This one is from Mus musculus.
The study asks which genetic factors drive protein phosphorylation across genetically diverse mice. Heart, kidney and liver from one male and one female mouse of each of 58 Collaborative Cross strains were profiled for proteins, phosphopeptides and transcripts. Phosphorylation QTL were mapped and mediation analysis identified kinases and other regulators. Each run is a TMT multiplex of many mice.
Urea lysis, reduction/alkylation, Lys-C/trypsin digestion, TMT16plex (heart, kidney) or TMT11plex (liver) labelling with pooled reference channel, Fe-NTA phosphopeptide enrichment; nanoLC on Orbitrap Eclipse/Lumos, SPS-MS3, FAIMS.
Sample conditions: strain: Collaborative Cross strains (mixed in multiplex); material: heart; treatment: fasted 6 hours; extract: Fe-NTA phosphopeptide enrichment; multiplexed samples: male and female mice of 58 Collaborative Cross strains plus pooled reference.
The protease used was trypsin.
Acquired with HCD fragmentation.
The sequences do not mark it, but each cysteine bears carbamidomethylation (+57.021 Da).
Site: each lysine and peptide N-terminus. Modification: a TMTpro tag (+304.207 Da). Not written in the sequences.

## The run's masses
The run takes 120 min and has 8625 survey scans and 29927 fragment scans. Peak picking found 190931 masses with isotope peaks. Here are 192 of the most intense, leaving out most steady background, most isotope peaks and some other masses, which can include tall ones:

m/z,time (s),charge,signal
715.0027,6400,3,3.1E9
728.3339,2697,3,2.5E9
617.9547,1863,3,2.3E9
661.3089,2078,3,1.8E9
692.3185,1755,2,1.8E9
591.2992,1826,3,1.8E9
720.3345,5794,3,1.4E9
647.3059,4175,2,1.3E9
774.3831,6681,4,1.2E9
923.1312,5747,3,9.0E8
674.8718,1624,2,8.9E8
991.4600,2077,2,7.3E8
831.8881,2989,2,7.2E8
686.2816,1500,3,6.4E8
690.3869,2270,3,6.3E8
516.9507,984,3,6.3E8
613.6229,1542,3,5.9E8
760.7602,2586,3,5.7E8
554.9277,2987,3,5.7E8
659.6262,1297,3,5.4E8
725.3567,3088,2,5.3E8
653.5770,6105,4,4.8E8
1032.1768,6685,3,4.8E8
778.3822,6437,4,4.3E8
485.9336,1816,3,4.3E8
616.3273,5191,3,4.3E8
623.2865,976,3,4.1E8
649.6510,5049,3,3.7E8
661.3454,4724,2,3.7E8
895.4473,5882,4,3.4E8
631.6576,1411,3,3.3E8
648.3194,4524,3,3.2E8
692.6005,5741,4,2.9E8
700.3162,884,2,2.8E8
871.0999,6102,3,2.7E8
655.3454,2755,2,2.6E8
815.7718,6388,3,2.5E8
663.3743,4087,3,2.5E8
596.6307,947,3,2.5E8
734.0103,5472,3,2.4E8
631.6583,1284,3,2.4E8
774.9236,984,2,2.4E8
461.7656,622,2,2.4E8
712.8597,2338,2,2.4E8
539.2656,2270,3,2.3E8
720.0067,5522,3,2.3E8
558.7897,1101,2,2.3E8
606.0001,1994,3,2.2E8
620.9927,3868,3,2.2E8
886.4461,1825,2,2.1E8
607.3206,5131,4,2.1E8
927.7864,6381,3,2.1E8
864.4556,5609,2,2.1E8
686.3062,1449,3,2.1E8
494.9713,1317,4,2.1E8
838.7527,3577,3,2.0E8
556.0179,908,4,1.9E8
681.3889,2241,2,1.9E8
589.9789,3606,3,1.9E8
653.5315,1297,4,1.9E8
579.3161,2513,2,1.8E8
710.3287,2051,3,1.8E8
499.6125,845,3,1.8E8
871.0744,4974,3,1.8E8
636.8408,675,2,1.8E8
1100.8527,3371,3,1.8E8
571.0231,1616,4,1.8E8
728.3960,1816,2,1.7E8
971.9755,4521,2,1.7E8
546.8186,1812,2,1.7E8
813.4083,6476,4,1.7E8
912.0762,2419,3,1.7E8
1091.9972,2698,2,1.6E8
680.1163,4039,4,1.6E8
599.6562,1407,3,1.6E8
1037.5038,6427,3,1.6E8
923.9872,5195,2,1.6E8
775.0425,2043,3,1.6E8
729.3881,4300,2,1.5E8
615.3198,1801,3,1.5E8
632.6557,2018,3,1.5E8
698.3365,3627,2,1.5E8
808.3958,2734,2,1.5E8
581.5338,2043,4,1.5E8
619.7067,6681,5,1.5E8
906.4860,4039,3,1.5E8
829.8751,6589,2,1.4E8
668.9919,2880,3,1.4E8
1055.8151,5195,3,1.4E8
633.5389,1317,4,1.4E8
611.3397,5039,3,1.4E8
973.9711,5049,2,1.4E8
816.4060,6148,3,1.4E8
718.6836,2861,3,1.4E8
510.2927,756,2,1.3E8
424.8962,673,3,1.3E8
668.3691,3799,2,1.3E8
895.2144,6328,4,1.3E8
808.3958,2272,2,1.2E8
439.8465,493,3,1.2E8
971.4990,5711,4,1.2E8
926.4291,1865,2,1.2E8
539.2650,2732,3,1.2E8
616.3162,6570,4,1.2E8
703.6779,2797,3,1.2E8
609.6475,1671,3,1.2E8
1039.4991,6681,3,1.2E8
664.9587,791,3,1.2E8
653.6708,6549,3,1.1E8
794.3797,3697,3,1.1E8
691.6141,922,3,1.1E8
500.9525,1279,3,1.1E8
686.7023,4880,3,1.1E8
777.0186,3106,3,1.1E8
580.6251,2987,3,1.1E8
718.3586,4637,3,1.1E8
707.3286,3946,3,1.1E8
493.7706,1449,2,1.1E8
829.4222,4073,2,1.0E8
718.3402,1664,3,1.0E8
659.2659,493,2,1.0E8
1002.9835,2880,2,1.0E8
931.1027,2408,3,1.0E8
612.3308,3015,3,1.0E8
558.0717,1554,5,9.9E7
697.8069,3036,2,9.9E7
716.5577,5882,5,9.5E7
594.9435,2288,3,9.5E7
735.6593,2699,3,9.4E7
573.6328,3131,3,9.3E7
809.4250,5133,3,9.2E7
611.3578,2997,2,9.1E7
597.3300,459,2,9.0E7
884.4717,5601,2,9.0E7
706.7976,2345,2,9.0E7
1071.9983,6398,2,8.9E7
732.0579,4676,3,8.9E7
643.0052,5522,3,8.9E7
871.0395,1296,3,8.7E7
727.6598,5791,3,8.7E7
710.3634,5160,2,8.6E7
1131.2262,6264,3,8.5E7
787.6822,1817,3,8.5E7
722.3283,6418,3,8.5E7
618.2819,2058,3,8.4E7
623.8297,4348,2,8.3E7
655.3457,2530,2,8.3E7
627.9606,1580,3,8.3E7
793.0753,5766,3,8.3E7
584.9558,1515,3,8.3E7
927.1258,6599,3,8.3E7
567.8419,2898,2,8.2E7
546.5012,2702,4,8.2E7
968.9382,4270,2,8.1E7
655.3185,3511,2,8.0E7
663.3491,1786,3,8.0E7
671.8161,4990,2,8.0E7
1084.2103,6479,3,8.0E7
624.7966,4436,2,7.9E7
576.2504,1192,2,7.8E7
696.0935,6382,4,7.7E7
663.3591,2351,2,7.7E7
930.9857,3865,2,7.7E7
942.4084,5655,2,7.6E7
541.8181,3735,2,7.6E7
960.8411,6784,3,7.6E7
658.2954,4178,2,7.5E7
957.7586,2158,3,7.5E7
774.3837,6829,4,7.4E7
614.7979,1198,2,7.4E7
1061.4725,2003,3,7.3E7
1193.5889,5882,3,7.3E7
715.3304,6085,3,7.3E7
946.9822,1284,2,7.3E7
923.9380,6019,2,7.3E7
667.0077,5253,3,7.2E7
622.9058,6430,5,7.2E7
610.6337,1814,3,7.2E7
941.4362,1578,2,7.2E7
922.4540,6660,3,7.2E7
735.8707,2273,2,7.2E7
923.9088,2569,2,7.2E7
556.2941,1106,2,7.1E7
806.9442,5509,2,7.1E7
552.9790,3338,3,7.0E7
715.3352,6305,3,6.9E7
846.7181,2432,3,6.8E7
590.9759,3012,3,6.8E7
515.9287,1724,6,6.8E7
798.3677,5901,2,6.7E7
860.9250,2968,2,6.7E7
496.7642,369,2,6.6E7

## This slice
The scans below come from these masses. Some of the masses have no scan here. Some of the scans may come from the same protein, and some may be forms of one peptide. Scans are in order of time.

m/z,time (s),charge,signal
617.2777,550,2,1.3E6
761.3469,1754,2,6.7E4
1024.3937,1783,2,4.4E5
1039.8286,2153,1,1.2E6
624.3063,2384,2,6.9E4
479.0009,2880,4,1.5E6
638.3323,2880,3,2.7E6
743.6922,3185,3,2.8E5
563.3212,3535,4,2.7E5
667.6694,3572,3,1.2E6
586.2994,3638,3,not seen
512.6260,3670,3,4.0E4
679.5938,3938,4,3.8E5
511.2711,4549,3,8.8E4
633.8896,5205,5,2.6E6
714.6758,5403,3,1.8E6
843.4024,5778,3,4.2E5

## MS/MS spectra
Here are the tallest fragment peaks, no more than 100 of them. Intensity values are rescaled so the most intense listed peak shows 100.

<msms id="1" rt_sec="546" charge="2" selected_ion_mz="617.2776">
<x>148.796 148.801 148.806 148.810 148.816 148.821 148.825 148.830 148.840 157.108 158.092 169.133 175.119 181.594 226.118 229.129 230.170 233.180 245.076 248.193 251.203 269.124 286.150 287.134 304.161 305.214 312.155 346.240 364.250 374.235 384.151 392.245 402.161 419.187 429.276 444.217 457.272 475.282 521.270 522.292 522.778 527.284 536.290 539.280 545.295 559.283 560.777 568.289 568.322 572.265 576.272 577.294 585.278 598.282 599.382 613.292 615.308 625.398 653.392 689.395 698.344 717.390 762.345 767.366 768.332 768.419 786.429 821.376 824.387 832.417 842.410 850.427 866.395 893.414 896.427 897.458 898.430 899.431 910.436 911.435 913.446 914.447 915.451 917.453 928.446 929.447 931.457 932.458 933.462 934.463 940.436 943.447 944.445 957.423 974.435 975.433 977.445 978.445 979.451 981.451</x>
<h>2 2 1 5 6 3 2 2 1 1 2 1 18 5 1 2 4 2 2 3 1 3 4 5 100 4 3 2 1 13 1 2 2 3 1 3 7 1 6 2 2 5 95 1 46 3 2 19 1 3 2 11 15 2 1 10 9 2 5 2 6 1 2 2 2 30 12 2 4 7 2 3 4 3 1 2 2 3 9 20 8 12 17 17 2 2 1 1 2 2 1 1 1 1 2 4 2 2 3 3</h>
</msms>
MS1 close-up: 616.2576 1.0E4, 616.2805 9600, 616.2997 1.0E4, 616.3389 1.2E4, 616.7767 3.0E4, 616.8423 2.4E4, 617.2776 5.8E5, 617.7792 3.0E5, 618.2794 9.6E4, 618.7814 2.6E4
Possible sequences:
1. S(+79.97)M(+15.99)PVDER (confidence 0.99)
Fragment ions:
157.108 y1-H2O
158.092 y1-NH3
175.119 y1
286.150 y2-H2O
287.134 y2-NH3
304.161 y2
305.214 cleaved tag
312.155 internal PVD
402.161 y3-NH3
419.187 y3
444.217 a1
521.270 b2-H3PO4
568.289 p-H3PO4²⁺
585.278 p-CH4SO²⁺
598.282 y5-NH3
615.308 y5
698.344 y6-CH4SO
717.390 b4-H3PO4
762.345 y6
832.417 b5-H3PO4
866.395 b5-CH4SO

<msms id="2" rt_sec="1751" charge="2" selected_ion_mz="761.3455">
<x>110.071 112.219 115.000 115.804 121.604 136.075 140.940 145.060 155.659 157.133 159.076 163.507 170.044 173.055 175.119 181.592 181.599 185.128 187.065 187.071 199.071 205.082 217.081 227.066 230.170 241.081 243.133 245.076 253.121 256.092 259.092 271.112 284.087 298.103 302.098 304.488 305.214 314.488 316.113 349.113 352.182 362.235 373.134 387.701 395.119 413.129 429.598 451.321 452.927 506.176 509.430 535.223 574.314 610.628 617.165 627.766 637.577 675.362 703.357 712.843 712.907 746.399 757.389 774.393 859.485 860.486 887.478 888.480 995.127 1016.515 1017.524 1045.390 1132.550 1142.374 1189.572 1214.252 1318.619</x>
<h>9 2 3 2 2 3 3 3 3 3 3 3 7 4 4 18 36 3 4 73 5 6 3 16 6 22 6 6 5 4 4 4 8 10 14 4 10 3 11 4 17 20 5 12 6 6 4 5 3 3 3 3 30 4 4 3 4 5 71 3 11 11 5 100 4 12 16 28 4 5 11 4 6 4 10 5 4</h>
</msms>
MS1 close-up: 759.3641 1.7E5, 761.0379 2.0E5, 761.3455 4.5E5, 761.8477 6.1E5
Possible sequences:
1. GPDEAIEDGEEG (confidence 0.99)
Fragment ions:
145.060 internal DG-CO
157.133 internal AI-CO
173.055 internal DG
185.128 internal AI
187.071 y2-H2O
205.082 y2
217.081 internal DE-CO
227.066 internal DE-H2O
241.081 internal EE-H2O
243.133 internal IE
245.076 internal DE
259.092 internal EE
284.087 internal EDG-H2O
302.098 internal EDG
305.214 cleaved tag
316.113 y3-H2O
362.235 b1
373.134 y4-H2O
506.176 y5
574.314 b3
675.362 a4
703.357 b4
746.399 a5
774.393 b5
859.485 a6
887.478 b6
1016.515 b7
1045.390 y10-H2O

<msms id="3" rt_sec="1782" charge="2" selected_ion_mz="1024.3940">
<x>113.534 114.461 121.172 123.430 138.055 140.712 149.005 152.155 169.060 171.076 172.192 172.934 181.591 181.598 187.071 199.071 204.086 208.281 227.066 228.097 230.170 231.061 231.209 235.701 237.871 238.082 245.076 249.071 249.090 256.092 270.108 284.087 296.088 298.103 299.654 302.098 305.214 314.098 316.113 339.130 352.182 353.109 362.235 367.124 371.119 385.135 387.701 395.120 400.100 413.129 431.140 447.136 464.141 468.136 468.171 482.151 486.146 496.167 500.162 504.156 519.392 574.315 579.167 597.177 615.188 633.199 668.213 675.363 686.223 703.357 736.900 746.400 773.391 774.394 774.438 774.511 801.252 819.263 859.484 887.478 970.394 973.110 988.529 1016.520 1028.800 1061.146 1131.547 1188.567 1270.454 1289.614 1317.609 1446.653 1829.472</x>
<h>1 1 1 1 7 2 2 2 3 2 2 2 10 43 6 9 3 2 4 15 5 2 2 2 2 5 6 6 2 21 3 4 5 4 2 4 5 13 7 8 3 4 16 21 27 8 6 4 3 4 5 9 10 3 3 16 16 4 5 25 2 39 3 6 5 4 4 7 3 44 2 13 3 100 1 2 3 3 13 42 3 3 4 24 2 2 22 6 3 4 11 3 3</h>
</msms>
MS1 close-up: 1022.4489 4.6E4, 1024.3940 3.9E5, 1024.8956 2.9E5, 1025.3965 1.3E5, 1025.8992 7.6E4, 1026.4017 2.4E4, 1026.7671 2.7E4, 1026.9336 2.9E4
Against scan 2, this peptide measures about 526.10 Da heavier. Recurring here: scan 2's b1, b3, b4, b5, b6 and b7.
Possible sequences:
1. GPDEAIEDGEEGS(+79.97)EDD (confidence 0.99)
Fragment ions:
169.060 internal GE-H2O
187.071 internal GE
227.066 internal DE-H2O
231.061 y2-H2O
245.076 internal DE
249.071 y2
284.087 internal EDG-H2O
298.103 internal DEA-H2O
302.098 internal EDG
305.214 cleaved tag
316.113 internal DEA
362.235 b1
431.140 internal EDGE
447.136 y4-H3PO4
504.156 y5-H3PO4
574.315 b3
633.199 y6-H3PO4
675.363 a4
703.357 b4
746.400 a5
774.394 b5
819.263 y8-H3PO4
859.484 a6
887.478 b6
988.529 a7
1016.520 b7
1131.547 b8
1188.567 b9
1289.614 a10
1317.609 b10
1446.653 b11

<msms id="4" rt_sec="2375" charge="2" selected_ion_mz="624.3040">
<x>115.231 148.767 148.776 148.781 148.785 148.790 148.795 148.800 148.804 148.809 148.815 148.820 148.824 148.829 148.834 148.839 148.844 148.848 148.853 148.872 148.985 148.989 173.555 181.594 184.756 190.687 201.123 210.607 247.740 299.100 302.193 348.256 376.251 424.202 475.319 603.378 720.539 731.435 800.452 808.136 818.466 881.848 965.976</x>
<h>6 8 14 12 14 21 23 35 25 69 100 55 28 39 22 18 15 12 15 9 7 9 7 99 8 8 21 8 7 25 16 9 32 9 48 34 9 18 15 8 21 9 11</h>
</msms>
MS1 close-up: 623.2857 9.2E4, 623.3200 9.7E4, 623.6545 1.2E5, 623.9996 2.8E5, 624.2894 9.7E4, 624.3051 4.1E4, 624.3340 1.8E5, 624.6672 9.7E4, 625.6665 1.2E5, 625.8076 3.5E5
Possible sequences:
1. AVQQSMLS(+79.97) (confidence 0.98)
Fragment ions:
201.123 y2-H3PO4
299.100 y2
348.256 a1
376.251 b1
475.319 b2
603.378 b3
731.435 b4
800.452 b5-H2O
818.466 b5

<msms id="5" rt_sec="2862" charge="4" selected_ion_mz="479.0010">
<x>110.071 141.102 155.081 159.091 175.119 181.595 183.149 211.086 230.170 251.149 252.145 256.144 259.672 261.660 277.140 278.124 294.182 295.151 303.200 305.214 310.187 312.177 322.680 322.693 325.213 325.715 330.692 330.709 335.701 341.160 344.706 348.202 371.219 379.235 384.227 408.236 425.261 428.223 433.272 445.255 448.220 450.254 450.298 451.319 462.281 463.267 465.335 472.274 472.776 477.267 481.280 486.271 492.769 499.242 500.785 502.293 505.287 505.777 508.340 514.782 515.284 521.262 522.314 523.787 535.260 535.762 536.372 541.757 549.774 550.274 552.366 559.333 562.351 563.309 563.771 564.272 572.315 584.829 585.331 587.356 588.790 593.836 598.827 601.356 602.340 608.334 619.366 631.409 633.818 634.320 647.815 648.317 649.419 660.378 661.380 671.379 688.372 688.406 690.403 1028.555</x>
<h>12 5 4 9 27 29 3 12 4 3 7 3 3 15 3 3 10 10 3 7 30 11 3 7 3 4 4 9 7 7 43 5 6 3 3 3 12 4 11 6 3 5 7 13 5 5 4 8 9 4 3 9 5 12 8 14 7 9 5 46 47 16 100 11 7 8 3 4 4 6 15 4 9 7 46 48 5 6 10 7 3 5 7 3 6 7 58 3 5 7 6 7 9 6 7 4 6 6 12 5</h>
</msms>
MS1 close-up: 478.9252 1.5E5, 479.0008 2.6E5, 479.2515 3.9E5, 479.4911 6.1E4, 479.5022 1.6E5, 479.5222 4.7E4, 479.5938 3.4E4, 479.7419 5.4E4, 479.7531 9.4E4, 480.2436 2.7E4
Possible sequences:
1. RGS(+79.97)TPWGPAPPLHR (confidence 0.70)
2. RGST(+79.97)PWGPAPPLHR (confidence 0.30)
The peaks do not settle the modification site.
Fragment ions (first sequence):
110.071 imm(H)
155.081 internal GP
159.091 imm(W)
175.119 y1
251.149 internal LH
259.672 b2²⁺
261.660 y4²⁺
294.182 b3-H3PO4²⁺
295.151 y2-NH3
305.214 cleaved tag
310.187 y5²⁺
312.177 y2
341.160 internal PWG
344.706 b4-H3PO4²⁺
348.202 internal PLH
379.235 internal APPL
408.236 y3-NH3
425.261 y3
445.255 internal PPLH
486.271 b6-H3PO4²⁺
505.287 y4-NH3
514.782 b7-H3PO4²⁺
515.284 b7-H3PO4²⁺ iso1
522.314 y4
535.260 b6²⁺
535.762 b6²⁺ iso1
563.309 b8-H3PO4²⁺
563.771 b7²⁺
564.272 b7²⁺ iso1
587.356 b3-H3PO4
598.827 b9-H3PO4²⁺
602.340 y5-NH3
619.366 y5
647.815 b9²⁺
648.317 b9²⁺ iso1
688.406 b4-H3PO4
690.403 y6
1028.555 b7-H3PO4

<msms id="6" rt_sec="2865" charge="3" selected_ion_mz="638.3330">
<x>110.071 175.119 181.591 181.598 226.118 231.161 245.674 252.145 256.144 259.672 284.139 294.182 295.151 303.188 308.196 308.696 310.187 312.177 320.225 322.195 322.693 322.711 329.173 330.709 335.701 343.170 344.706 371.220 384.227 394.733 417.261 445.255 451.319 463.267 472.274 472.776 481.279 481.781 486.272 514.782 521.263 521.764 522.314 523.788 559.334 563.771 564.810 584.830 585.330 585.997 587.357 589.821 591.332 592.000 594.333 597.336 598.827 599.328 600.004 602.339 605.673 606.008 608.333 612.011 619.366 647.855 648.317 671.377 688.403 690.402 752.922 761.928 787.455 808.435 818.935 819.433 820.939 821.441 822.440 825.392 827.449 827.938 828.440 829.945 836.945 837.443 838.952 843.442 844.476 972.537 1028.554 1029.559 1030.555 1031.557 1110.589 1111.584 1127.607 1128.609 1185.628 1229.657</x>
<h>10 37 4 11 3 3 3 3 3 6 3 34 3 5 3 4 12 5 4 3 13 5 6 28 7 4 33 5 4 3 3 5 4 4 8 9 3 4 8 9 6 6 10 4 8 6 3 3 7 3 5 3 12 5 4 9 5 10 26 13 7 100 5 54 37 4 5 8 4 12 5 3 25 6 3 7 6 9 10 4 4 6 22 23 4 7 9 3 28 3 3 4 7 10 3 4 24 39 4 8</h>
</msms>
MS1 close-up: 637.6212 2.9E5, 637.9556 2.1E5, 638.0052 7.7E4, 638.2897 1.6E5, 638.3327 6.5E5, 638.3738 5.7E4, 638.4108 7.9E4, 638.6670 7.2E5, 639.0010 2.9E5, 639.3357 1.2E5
Possible sequences:
1. RGS(+79.97)TPWGPAPPLHR (confidence 0.95)
2. RGST(+79.97)PWGPAPPLHR (confidence 0.05)
The peaks do not settle the modification site.
Fragment ions (first sequence):
110.071 imm(H)
175.119 y1
226.118 internal GPA
231.161 b1²⁺
259.672 b2²⁺
294.182 b3-H3PO4²⁺
295.151 y2-NH3
308.196 internal PPL
310.187 y5²⁺
312.177 y2
343.170 b3²⁺
344.706 b4-H3PO4²⁺
445.255 internal PPLH
486.272 b6-H3PO4²⁺
514.782 b7-H3PO4²⁺
522.314 y4
563.771 b7²⁺
587.357 b3-H3PO4
598.827 b9-H3PO4²⁺
602.339 y5-NH3
605.673 p-H3PO4³⁺
619.366 y5
688.403 b4-H3PO4
690.402 y6
787.455 y7
827.449 y8-NH3
844.476 y8
1028.554 b7-H3PO4
1029.559 b7-H3PO4 iso1
1030.555 y9
1110.589 y10-NH3
1111.584 y10-NH3 iso1
1127.607 y10

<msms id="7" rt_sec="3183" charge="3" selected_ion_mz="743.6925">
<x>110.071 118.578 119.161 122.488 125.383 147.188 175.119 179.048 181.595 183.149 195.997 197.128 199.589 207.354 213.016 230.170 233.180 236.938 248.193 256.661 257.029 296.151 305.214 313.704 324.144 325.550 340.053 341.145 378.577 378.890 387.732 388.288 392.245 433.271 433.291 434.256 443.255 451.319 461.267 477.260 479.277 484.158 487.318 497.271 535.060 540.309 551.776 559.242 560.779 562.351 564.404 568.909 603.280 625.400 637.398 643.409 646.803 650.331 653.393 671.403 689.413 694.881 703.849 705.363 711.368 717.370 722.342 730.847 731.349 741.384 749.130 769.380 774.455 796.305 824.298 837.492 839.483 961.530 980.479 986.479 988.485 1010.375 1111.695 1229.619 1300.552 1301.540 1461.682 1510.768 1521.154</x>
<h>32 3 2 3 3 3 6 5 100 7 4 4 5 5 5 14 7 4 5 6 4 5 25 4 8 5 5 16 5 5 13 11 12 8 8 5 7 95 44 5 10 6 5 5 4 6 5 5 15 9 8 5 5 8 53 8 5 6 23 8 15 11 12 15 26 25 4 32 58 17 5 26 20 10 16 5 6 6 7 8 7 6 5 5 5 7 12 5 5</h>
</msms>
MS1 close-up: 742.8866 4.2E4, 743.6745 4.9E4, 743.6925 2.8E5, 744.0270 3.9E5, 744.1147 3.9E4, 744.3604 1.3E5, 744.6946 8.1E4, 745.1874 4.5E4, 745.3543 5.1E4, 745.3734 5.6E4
Possible sequences:
1. SS(+79.97)PIPAGDCGEHWK (confidence 0.99)
Fragment ions:
110.071 imm(H)
305.214 cleaved tag
341.145 internal PAGD
387.732 y3²⁺
392.245 b1
451.319 y1
461.267 b2-H3PO4
484.158 internal CGEH
551.776 y6-H2O²⁺
559.242 b2
560.779 y6²⁺
637.398 y2
646.803 y8²⁺
671.403 b4-H3PO4
730.847 y10²⁺
741.384 a4
769.380 b4
774.455 y3

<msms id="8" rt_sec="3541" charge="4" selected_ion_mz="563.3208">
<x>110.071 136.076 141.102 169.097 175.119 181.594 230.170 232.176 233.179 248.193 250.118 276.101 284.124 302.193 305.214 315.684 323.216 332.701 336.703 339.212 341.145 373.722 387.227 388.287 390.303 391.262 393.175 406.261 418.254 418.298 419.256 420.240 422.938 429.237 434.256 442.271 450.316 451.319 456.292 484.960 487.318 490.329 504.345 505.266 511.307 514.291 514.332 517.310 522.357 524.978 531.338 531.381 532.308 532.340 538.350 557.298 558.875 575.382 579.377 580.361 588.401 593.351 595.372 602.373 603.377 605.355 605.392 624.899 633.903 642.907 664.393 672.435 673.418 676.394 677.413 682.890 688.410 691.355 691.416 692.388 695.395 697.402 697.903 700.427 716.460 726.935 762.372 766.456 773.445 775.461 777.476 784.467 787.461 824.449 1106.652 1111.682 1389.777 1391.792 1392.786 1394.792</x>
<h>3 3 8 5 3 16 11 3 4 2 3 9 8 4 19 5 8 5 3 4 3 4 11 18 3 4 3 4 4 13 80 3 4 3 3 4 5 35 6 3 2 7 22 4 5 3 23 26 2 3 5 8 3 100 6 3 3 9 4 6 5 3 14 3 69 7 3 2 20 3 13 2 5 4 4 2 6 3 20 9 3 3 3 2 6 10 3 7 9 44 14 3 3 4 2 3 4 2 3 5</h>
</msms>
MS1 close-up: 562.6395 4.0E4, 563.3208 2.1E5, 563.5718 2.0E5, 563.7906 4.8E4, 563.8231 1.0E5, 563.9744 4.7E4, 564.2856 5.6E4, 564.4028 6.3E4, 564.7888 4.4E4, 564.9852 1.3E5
Possible sequences:
1. NLAPADGKLS(+79.97)GSK (confidence 0.99)
Fragment ions:
141.102 internal AP-CO
169.097 internal AP
284.124 internal PAD
305.214 cleaved tag
332.701 y4-H3PO4²⁺
341.145 internal PADG
391.262 a1
419.256 b1
451.319 y1
490.329 internal GK
504.345 a2
514.332 b2-H2O
532.340 b2
538.350 y2
575.382 a3
595.372 y3
603.377 b3
605.355 internal DGK
605.392 y6-H3PO4²⁺
633.903 y7-H3PO4²⁺
664.393 y4-H3PO4
672.435 a4
676.394 internal ADGK
682.890 y7²⁺
688.410 b8²⁺
691.416 y8-H3PO4²⁺
700.427 b4
726.935 y9-H3PO4²⁺
762.372 y4
773.445 internal PADGK
775.461 y10-H3PO4²⁺
777.476 y5-H3PO4
824.449 y10²⁺

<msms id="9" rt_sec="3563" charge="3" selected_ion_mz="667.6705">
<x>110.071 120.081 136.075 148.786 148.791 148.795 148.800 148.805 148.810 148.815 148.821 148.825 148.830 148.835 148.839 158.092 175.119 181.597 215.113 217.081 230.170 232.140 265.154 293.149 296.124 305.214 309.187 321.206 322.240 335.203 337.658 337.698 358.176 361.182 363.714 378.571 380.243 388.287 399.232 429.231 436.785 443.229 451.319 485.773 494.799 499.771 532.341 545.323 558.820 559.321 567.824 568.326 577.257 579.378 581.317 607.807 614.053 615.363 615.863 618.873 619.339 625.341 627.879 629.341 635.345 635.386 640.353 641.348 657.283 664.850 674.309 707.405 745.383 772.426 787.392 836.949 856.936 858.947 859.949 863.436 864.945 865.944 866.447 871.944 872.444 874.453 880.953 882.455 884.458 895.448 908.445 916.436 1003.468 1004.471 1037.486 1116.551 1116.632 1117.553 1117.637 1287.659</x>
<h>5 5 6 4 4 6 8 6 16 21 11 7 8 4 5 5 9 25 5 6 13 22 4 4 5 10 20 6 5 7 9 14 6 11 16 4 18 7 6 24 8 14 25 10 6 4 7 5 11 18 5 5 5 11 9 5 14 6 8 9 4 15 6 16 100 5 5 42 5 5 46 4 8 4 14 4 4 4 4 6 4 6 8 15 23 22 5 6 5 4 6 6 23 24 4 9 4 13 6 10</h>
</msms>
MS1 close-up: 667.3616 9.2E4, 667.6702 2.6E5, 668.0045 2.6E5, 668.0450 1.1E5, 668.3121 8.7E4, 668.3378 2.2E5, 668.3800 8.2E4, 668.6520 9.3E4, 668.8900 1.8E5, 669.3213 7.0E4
Possible sequences:
1. RSS(+79.97)GLISELPSEEGR (confidence 0.75)
2. RS(+79.97)SGLISELPSEEGR (confidence 0.20)
The peaks do not settle the modification site.
Fragment ions (first sequence):
158.092 y1-NH3
175.119 y1
215.113 y2-NH3
232.140 y2
305.214 cleaved tag
309.187 b3-H3PO4²⁺
337.658 y6²⁺
337.698 b4-H3PO4²⁺
358.176 b3²⁺
361.182 y3
443.229 b5²⁺
499.771 b6²⁺
558.820 b8-H3PO4²⁺
577.257 y5
607.807 b8²⁺
615.363 b9-H3PO4²⁺
615.863 b9-H3PO4²⁺ iso1
657.283 y6-NH3
674.309 y6
707.405 b11-H3PO4²⁺
787.392 y7
916.436 y8
1003.468 y9
1004.471 y9 iso1
1116.551 y10
1116.632 b8-H3PO4
1117.553 y10 iso1

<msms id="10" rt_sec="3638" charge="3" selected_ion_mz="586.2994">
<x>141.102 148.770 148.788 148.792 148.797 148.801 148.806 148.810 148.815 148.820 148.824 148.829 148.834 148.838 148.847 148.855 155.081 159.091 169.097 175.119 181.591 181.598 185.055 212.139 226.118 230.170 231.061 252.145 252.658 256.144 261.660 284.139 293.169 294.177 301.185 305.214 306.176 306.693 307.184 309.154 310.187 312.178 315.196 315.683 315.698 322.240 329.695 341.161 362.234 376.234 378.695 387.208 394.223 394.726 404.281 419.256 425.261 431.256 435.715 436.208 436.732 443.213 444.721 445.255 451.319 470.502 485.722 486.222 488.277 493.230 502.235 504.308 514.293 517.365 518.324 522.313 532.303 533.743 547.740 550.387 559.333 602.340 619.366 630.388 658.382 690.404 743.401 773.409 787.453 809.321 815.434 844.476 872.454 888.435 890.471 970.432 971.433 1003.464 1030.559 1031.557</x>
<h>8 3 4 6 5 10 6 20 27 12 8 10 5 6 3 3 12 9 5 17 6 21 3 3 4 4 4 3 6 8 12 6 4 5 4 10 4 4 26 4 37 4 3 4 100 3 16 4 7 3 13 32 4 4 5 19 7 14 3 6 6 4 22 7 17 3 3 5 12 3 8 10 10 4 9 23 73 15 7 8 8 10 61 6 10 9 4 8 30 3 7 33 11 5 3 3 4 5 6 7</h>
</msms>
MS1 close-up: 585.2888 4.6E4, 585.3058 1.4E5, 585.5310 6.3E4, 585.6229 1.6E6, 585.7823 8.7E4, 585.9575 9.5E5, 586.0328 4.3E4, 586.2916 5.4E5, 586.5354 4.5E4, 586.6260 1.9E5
Against scan 6, this peptide measures about 156.10 Da lighter. Recurring here: scan 6's y2, y4, y5, y5²⁺, y6, y7, y8 and y9.
Possible sequences:
1. GS(+79.97)TPWGPAPPLHR (confidence 0.70)
2. GST(+79.97)PWGPAPPLHR (confidence 0.30)
The peaks do not settle the modification site.
Fragment ions (first sequence):
159.091 imm(W)
175.119 y1
226.118 internal GPA
261.660 y4²⁺
305.214 cleaved tag
310.187 y5²⁺
312.178 y2
341.161 internal PWG
362.234 b1
425.261 y3
431.256 b2-H3PO4
445.255 internal PPLH
522.313 y4
532.303 b3-H3PO4
602.340 y5-NH3
619.366 y5
690.404 y6
787.453 y7
815.434 b5-H3PO4
844.476 y8
872.454 b6-H3PO4
970.432 b6
1030.559 y9
1031.557 y9 iso1

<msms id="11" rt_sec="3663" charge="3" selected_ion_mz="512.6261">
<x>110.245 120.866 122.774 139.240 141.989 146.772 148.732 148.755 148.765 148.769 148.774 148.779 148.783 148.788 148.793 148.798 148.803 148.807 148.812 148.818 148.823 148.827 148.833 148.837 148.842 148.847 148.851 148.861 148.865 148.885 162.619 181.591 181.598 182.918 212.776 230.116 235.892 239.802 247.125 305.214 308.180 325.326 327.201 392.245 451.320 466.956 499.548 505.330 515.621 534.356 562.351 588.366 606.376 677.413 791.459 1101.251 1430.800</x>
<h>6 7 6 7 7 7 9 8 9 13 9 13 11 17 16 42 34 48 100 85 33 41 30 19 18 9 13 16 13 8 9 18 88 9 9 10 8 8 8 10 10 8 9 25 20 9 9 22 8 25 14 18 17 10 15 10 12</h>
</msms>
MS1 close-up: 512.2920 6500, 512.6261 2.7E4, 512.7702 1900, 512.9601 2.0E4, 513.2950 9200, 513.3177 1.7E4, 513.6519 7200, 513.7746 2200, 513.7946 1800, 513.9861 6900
Possible sequences:
1. SITANLT(+79.97)K (confidence 0.90)
Fragment ions:
305.214 cleaved tag
392.245 b1
451.320 y1
505.330 b2
534.356 y2-H3PO4
588.366 b3-H2O
606.376 b3
677.413 b4
791.459 b5

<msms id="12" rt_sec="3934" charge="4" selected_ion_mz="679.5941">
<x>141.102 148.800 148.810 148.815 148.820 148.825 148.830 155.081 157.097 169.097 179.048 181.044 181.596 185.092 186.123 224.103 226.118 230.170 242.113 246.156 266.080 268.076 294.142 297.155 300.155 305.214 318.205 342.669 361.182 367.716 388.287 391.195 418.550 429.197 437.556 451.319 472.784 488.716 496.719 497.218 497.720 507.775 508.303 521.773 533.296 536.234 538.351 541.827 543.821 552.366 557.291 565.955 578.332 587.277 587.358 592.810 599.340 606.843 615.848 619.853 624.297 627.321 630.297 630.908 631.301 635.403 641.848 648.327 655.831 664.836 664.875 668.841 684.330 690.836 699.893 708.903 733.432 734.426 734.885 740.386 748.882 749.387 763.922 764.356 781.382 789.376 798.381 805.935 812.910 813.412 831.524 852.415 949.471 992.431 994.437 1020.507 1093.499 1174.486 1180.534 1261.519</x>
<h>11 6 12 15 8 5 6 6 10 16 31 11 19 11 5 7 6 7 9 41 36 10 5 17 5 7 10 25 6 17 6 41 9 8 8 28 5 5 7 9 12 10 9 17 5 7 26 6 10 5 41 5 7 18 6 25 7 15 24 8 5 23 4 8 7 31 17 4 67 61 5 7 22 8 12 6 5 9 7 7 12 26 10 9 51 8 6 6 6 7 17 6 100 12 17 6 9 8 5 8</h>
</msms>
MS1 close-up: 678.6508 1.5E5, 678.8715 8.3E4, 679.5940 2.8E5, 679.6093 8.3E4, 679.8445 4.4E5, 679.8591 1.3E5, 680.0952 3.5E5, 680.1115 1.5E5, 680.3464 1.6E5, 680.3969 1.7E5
Possible sequences:
1. RGS(+79.97)FPLAASGPAQAAPAPPPEDAR (confidence 0.99)
Fragment ions:
141.102 internal PA-CO
155.081 internal GP
169.097 internal PA
224.103 internal SGP-H2O
226.118 internal GPA
242.113 internal SGP
246.156 y2
294.142 y5²⁺
297.155 internal PAQ
305.214 cleaved tag
342.669 y6²⁺
361.182 y3
367.716 b4-H3PO4²⁺
391.195 y7²⁺
472.784 b6-H3PO4²⁺
508.303 b7-H3PO4²⁺
521.773 b6²⁺
536.234 internal PPPED
543.821 b8-H3PO4²⁺
557.291 b7²⁺
587.277 y5
587.358 b3-H3PO4
592.810 b8²⁺
615.848 b10-H3PO4²⁺
627.321 b9-H2O²⁺
655.831 b10-H2O²⁺
664.836 b10²⁺
684.330 y6
699.893 b12-H3PO4²⁺
734.426 b4-H3PO4
748.882 b12²⁺
763.922 b13-H3PO4²⁺
764.356 y7-NH3
781.382 y7
812.910 b13²⁺
813.412 b13²⁺ iso1
852.415 y8
949.471 y9
1020.507 y10

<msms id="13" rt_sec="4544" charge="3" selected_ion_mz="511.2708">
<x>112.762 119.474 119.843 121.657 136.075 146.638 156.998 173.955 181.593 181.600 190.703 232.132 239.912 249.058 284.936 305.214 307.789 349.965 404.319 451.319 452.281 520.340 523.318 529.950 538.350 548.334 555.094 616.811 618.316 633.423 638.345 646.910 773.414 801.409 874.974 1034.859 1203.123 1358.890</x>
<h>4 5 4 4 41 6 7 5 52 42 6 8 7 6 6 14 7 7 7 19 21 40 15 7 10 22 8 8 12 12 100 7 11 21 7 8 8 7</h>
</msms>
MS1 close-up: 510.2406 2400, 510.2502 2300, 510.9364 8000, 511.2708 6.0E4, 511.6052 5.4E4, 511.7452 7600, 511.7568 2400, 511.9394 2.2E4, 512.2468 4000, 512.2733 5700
Possible sequences:
1. FADYIS(+79.97)K (confidence 0.95)
Fragment ions:
136.075 imm(Y)
305.214 cleaved tag
451.319 y1
452.281 b1
520.340 y2-H3PO4
523.318 b2
618.316 y2
633.423 y3-H3PO4
638.345 b3
773.414 a4
801.409 b4

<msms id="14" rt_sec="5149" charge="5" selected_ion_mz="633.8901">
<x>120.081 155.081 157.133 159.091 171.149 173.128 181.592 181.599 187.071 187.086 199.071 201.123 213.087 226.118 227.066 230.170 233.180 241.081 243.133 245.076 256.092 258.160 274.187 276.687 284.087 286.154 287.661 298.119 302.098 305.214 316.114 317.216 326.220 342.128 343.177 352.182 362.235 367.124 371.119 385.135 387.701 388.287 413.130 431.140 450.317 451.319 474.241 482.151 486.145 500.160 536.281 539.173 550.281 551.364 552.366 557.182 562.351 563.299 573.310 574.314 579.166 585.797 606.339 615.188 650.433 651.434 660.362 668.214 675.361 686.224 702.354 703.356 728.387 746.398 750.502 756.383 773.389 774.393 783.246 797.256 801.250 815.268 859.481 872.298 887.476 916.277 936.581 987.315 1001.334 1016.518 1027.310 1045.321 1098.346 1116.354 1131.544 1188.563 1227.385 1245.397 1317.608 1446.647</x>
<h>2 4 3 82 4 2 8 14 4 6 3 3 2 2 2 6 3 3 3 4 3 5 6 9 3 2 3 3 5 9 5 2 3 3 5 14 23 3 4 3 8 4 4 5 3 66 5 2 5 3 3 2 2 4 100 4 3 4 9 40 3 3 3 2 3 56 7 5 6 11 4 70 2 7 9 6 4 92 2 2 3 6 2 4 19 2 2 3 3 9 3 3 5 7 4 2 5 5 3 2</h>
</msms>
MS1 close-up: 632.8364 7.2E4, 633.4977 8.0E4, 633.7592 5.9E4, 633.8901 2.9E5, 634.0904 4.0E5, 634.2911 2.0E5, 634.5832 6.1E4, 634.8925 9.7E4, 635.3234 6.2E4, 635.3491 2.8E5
Against scan 3, this peptide measures about 1117.64 Da heavier. The peaks in common include scan 3's b4, b5, b6, b7, b8, b9, b10 and b11.
Possible sequences:
1. GPDEAIEDGEEGS(+79.97)EDDAEWVVTK (confidence 0.99)
Fragment ions:
159.091 imm(W)
173.128 internal VT-CO
187.071 internal GE
201.123 internal VT
213.087 internal PD
227.066 internal DE-H2O
243.133 internal IE
245.076 internal DE
258.160 internal WV-CO
276.687 y2²⁺
284.087 internal EDG-H2O
286.154 internal WV
302.098 internal EDG
305.214 cleaved tag
316.114 internal DEA
317.216 y3-H2O²⁺
326.220 y3²⁺
342.128 internal PDE
362.235 b1
431.140 internal EDGE
451.319 y1
552.366 y2
574.314 b3
651.434 y3
675.361 a4
703.356 b4
746.398 a5
750.502 y4
756.383 b5-H2O
774.393 b5
859.481 a6
887.476 b6
936.581 y5
1016.518 b7
1131.544 b8
1188.563 b9
1317.608 b10
1446.647 b11

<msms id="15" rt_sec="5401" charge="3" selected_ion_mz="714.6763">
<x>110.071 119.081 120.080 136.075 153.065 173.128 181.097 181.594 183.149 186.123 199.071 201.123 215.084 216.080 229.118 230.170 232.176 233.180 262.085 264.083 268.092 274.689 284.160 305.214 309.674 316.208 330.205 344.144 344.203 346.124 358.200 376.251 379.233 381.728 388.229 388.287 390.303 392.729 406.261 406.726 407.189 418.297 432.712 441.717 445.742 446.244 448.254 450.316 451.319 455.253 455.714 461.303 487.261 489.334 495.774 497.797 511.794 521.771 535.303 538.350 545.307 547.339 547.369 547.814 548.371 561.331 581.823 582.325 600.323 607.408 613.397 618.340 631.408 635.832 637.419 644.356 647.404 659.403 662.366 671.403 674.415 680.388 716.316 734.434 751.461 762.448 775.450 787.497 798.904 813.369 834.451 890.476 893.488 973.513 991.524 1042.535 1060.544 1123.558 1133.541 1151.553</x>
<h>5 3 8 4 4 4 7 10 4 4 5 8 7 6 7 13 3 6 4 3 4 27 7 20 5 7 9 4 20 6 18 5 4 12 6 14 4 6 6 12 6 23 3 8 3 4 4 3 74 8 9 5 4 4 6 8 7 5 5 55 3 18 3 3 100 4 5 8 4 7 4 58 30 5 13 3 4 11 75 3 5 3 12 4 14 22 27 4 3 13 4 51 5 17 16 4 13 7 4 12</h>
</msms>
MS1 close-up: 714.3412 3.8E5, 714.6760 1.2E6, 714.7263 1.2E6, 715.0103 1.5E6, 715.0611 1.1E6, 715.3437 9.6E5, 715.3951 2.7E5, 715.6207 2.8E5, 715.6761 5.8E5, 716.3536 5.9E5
Possible sequences:
1. LEDLDTCMMT(+79.97)PK (confidence 0.99)
Fragment ions:
201.123 internal DL-CO
229.118 internal DL
262.085 internal TC
274.689 y2²⁺
305.214 cleaved tag
316.208 y3-H3PO4²⁺
344.144 internal DLD
381.728 y4-H3PO4²⁺
390.303 a1
418.297 b1
451.319 y1
547.339 b2
548.371 y2
631.408 y3-H3PO4
644.356 b3-H2O
662.366 b3
762.448 y4-H3PO4
775.450 b4
890.476 b5
893.488 y5-H3PO4
973.513 b6-H2O
991.524 b6
1123.558 a7
1133.541 b7-H2O
1151.553 b7

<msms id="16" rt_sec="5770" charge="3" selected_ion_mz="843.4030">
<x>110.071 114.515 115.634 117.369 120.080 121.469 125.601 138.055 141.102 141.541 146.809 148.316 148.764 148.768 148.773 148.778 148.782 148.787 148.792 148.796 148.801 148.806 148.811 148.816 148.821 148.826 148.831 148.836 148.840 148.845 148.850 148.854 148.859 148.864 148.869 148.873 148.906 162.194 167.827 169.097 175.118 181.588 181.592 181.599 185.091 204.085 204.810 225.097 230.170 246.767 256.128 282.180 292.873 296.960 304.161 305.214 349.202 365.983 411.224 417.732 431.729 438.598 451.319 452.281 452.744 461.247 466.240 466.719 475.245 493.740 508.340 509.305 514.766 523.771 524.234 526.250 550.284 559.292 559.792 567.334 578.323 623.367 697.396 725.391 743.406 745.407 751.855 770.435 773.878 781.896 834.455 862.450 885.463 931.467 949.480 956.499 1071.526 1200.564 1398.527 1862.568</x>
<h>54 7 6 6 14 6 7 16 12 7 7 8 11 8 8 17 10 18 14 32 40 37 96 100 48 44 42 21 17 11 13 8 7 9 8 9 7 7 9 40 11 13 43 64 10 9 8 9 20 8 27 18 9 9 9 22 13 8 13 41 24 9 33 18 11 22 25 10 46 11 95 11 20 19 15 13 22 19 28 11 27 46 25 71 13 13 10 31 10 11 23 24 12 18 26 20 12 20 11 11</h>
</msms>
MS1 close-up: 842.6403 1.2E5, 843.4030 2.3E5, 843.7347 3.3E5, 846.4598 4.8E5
Possible sequences:
1. FGS(+79.97)FHSPALEDADFDGK (confidence 0.85)
2. FGSFHS(+79.97)PALEDADFDGK (confidence 0.10)
The peaks do not settle the modification site.
Fragment ions (first sequence):
110.071 imm(H)
120.080 imm(F)
256.128 internal SPA
282.180 internal PAL
305.214 cleaved tag
411.224 internal PALE
431.729 b5-H3PO4²⁺
451.319 y1
452.281 b1
475.245 b6-H3PO4²⁺
508.340 y2
509.305 b2
523.771 b7-H3PO4²⁺
524.234 b6²⁺
526.250 internal PALED
559.292 b8-H3PO4²⁺
578.323 b3-H3PO4
623.367 y3
725.391 b4-H3PO4
770.435 y4
862.450 b5-H3PO4
885.463 y5
949.480 b6-H3PO4
956.499 y6
1071.526 y7
1200.564 y8

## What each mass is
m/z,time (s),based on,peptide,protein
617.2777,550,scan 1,S(+79.97)M(+15.99)PVDER,Rrad
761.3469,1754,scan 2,GPDEAIEDGEEG,Ehd2
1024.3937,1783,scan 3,GPDEAIEDGEEGS(+79.97)EDD,Ehd2
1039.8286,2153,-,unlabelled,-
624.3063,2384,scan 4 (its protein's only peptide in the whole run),AVQQSMLS(+79.97),Tax1bp3 (rests on one peptide)
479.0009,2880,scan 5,RGS(+79.97)TPWGPAPPLHR (site uncertain),Rrad
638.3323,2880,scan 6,RGS(+79.97)TPWGPAPPLHR (site uncertain),Rrad
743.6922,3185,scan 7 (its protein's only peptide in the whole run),SS(+79.97)PIPAGDCGEHWK,Nin (rests on one peptide)
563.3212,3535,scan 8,NLAPADGKLS(+79.97)GSK,Ehd2
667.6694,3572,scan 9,RSS(+79.97)GLISELPSEEGR (site uncertain),Carmil1
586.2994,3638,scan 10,GS(+79.97)TPWGPAPPLHR (site uncertain),Rrad
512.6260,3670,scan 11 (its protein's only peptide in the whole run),SITANLT(+79.97)K,Bmp2k (rests on one peptide)
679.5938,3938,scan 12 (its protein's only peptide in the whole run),RGS(+79.97)FPLAASGPAQAAPAPPPEDAR,Plpp6 (rests on one peptide)
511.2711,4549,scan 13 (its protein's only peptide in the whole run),FADYIS(+79.97)K,Arl6ip5 (rests on one peptide)
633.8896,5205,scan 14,GPDEAIEDGEEGS(+79.97)EDDAEWVVTK,Ehd2
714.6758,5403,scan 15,LEDLDTCMMT(+79.97)PK,Carmil1
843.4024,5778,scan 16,FGS(+79.97)FHSPALEDADFDGK (site uncertain),Ehd2

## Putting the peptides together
- Scans 1, 5, 6 and 10: 3 peptides of GTP-binding protein RAD (Rrad, O88667). These scans cover residues 24-37 and 39-45 of its 308 residues.
- Scans 2, 3, 8, 14 and 16: 5 peptides of EH domain-containing protein 2 (Ehd2, Q8BH64). These scans cover residues 42-58, 426-448 and 459-471 of its 543 residues.
- Scans 9 and 15: 2 peptides of F-actin-uncapping protein LRRC16A (Carmil1, Q6EDY6). These scans cover residues 911-922 and 970-984 of its 1374 residues.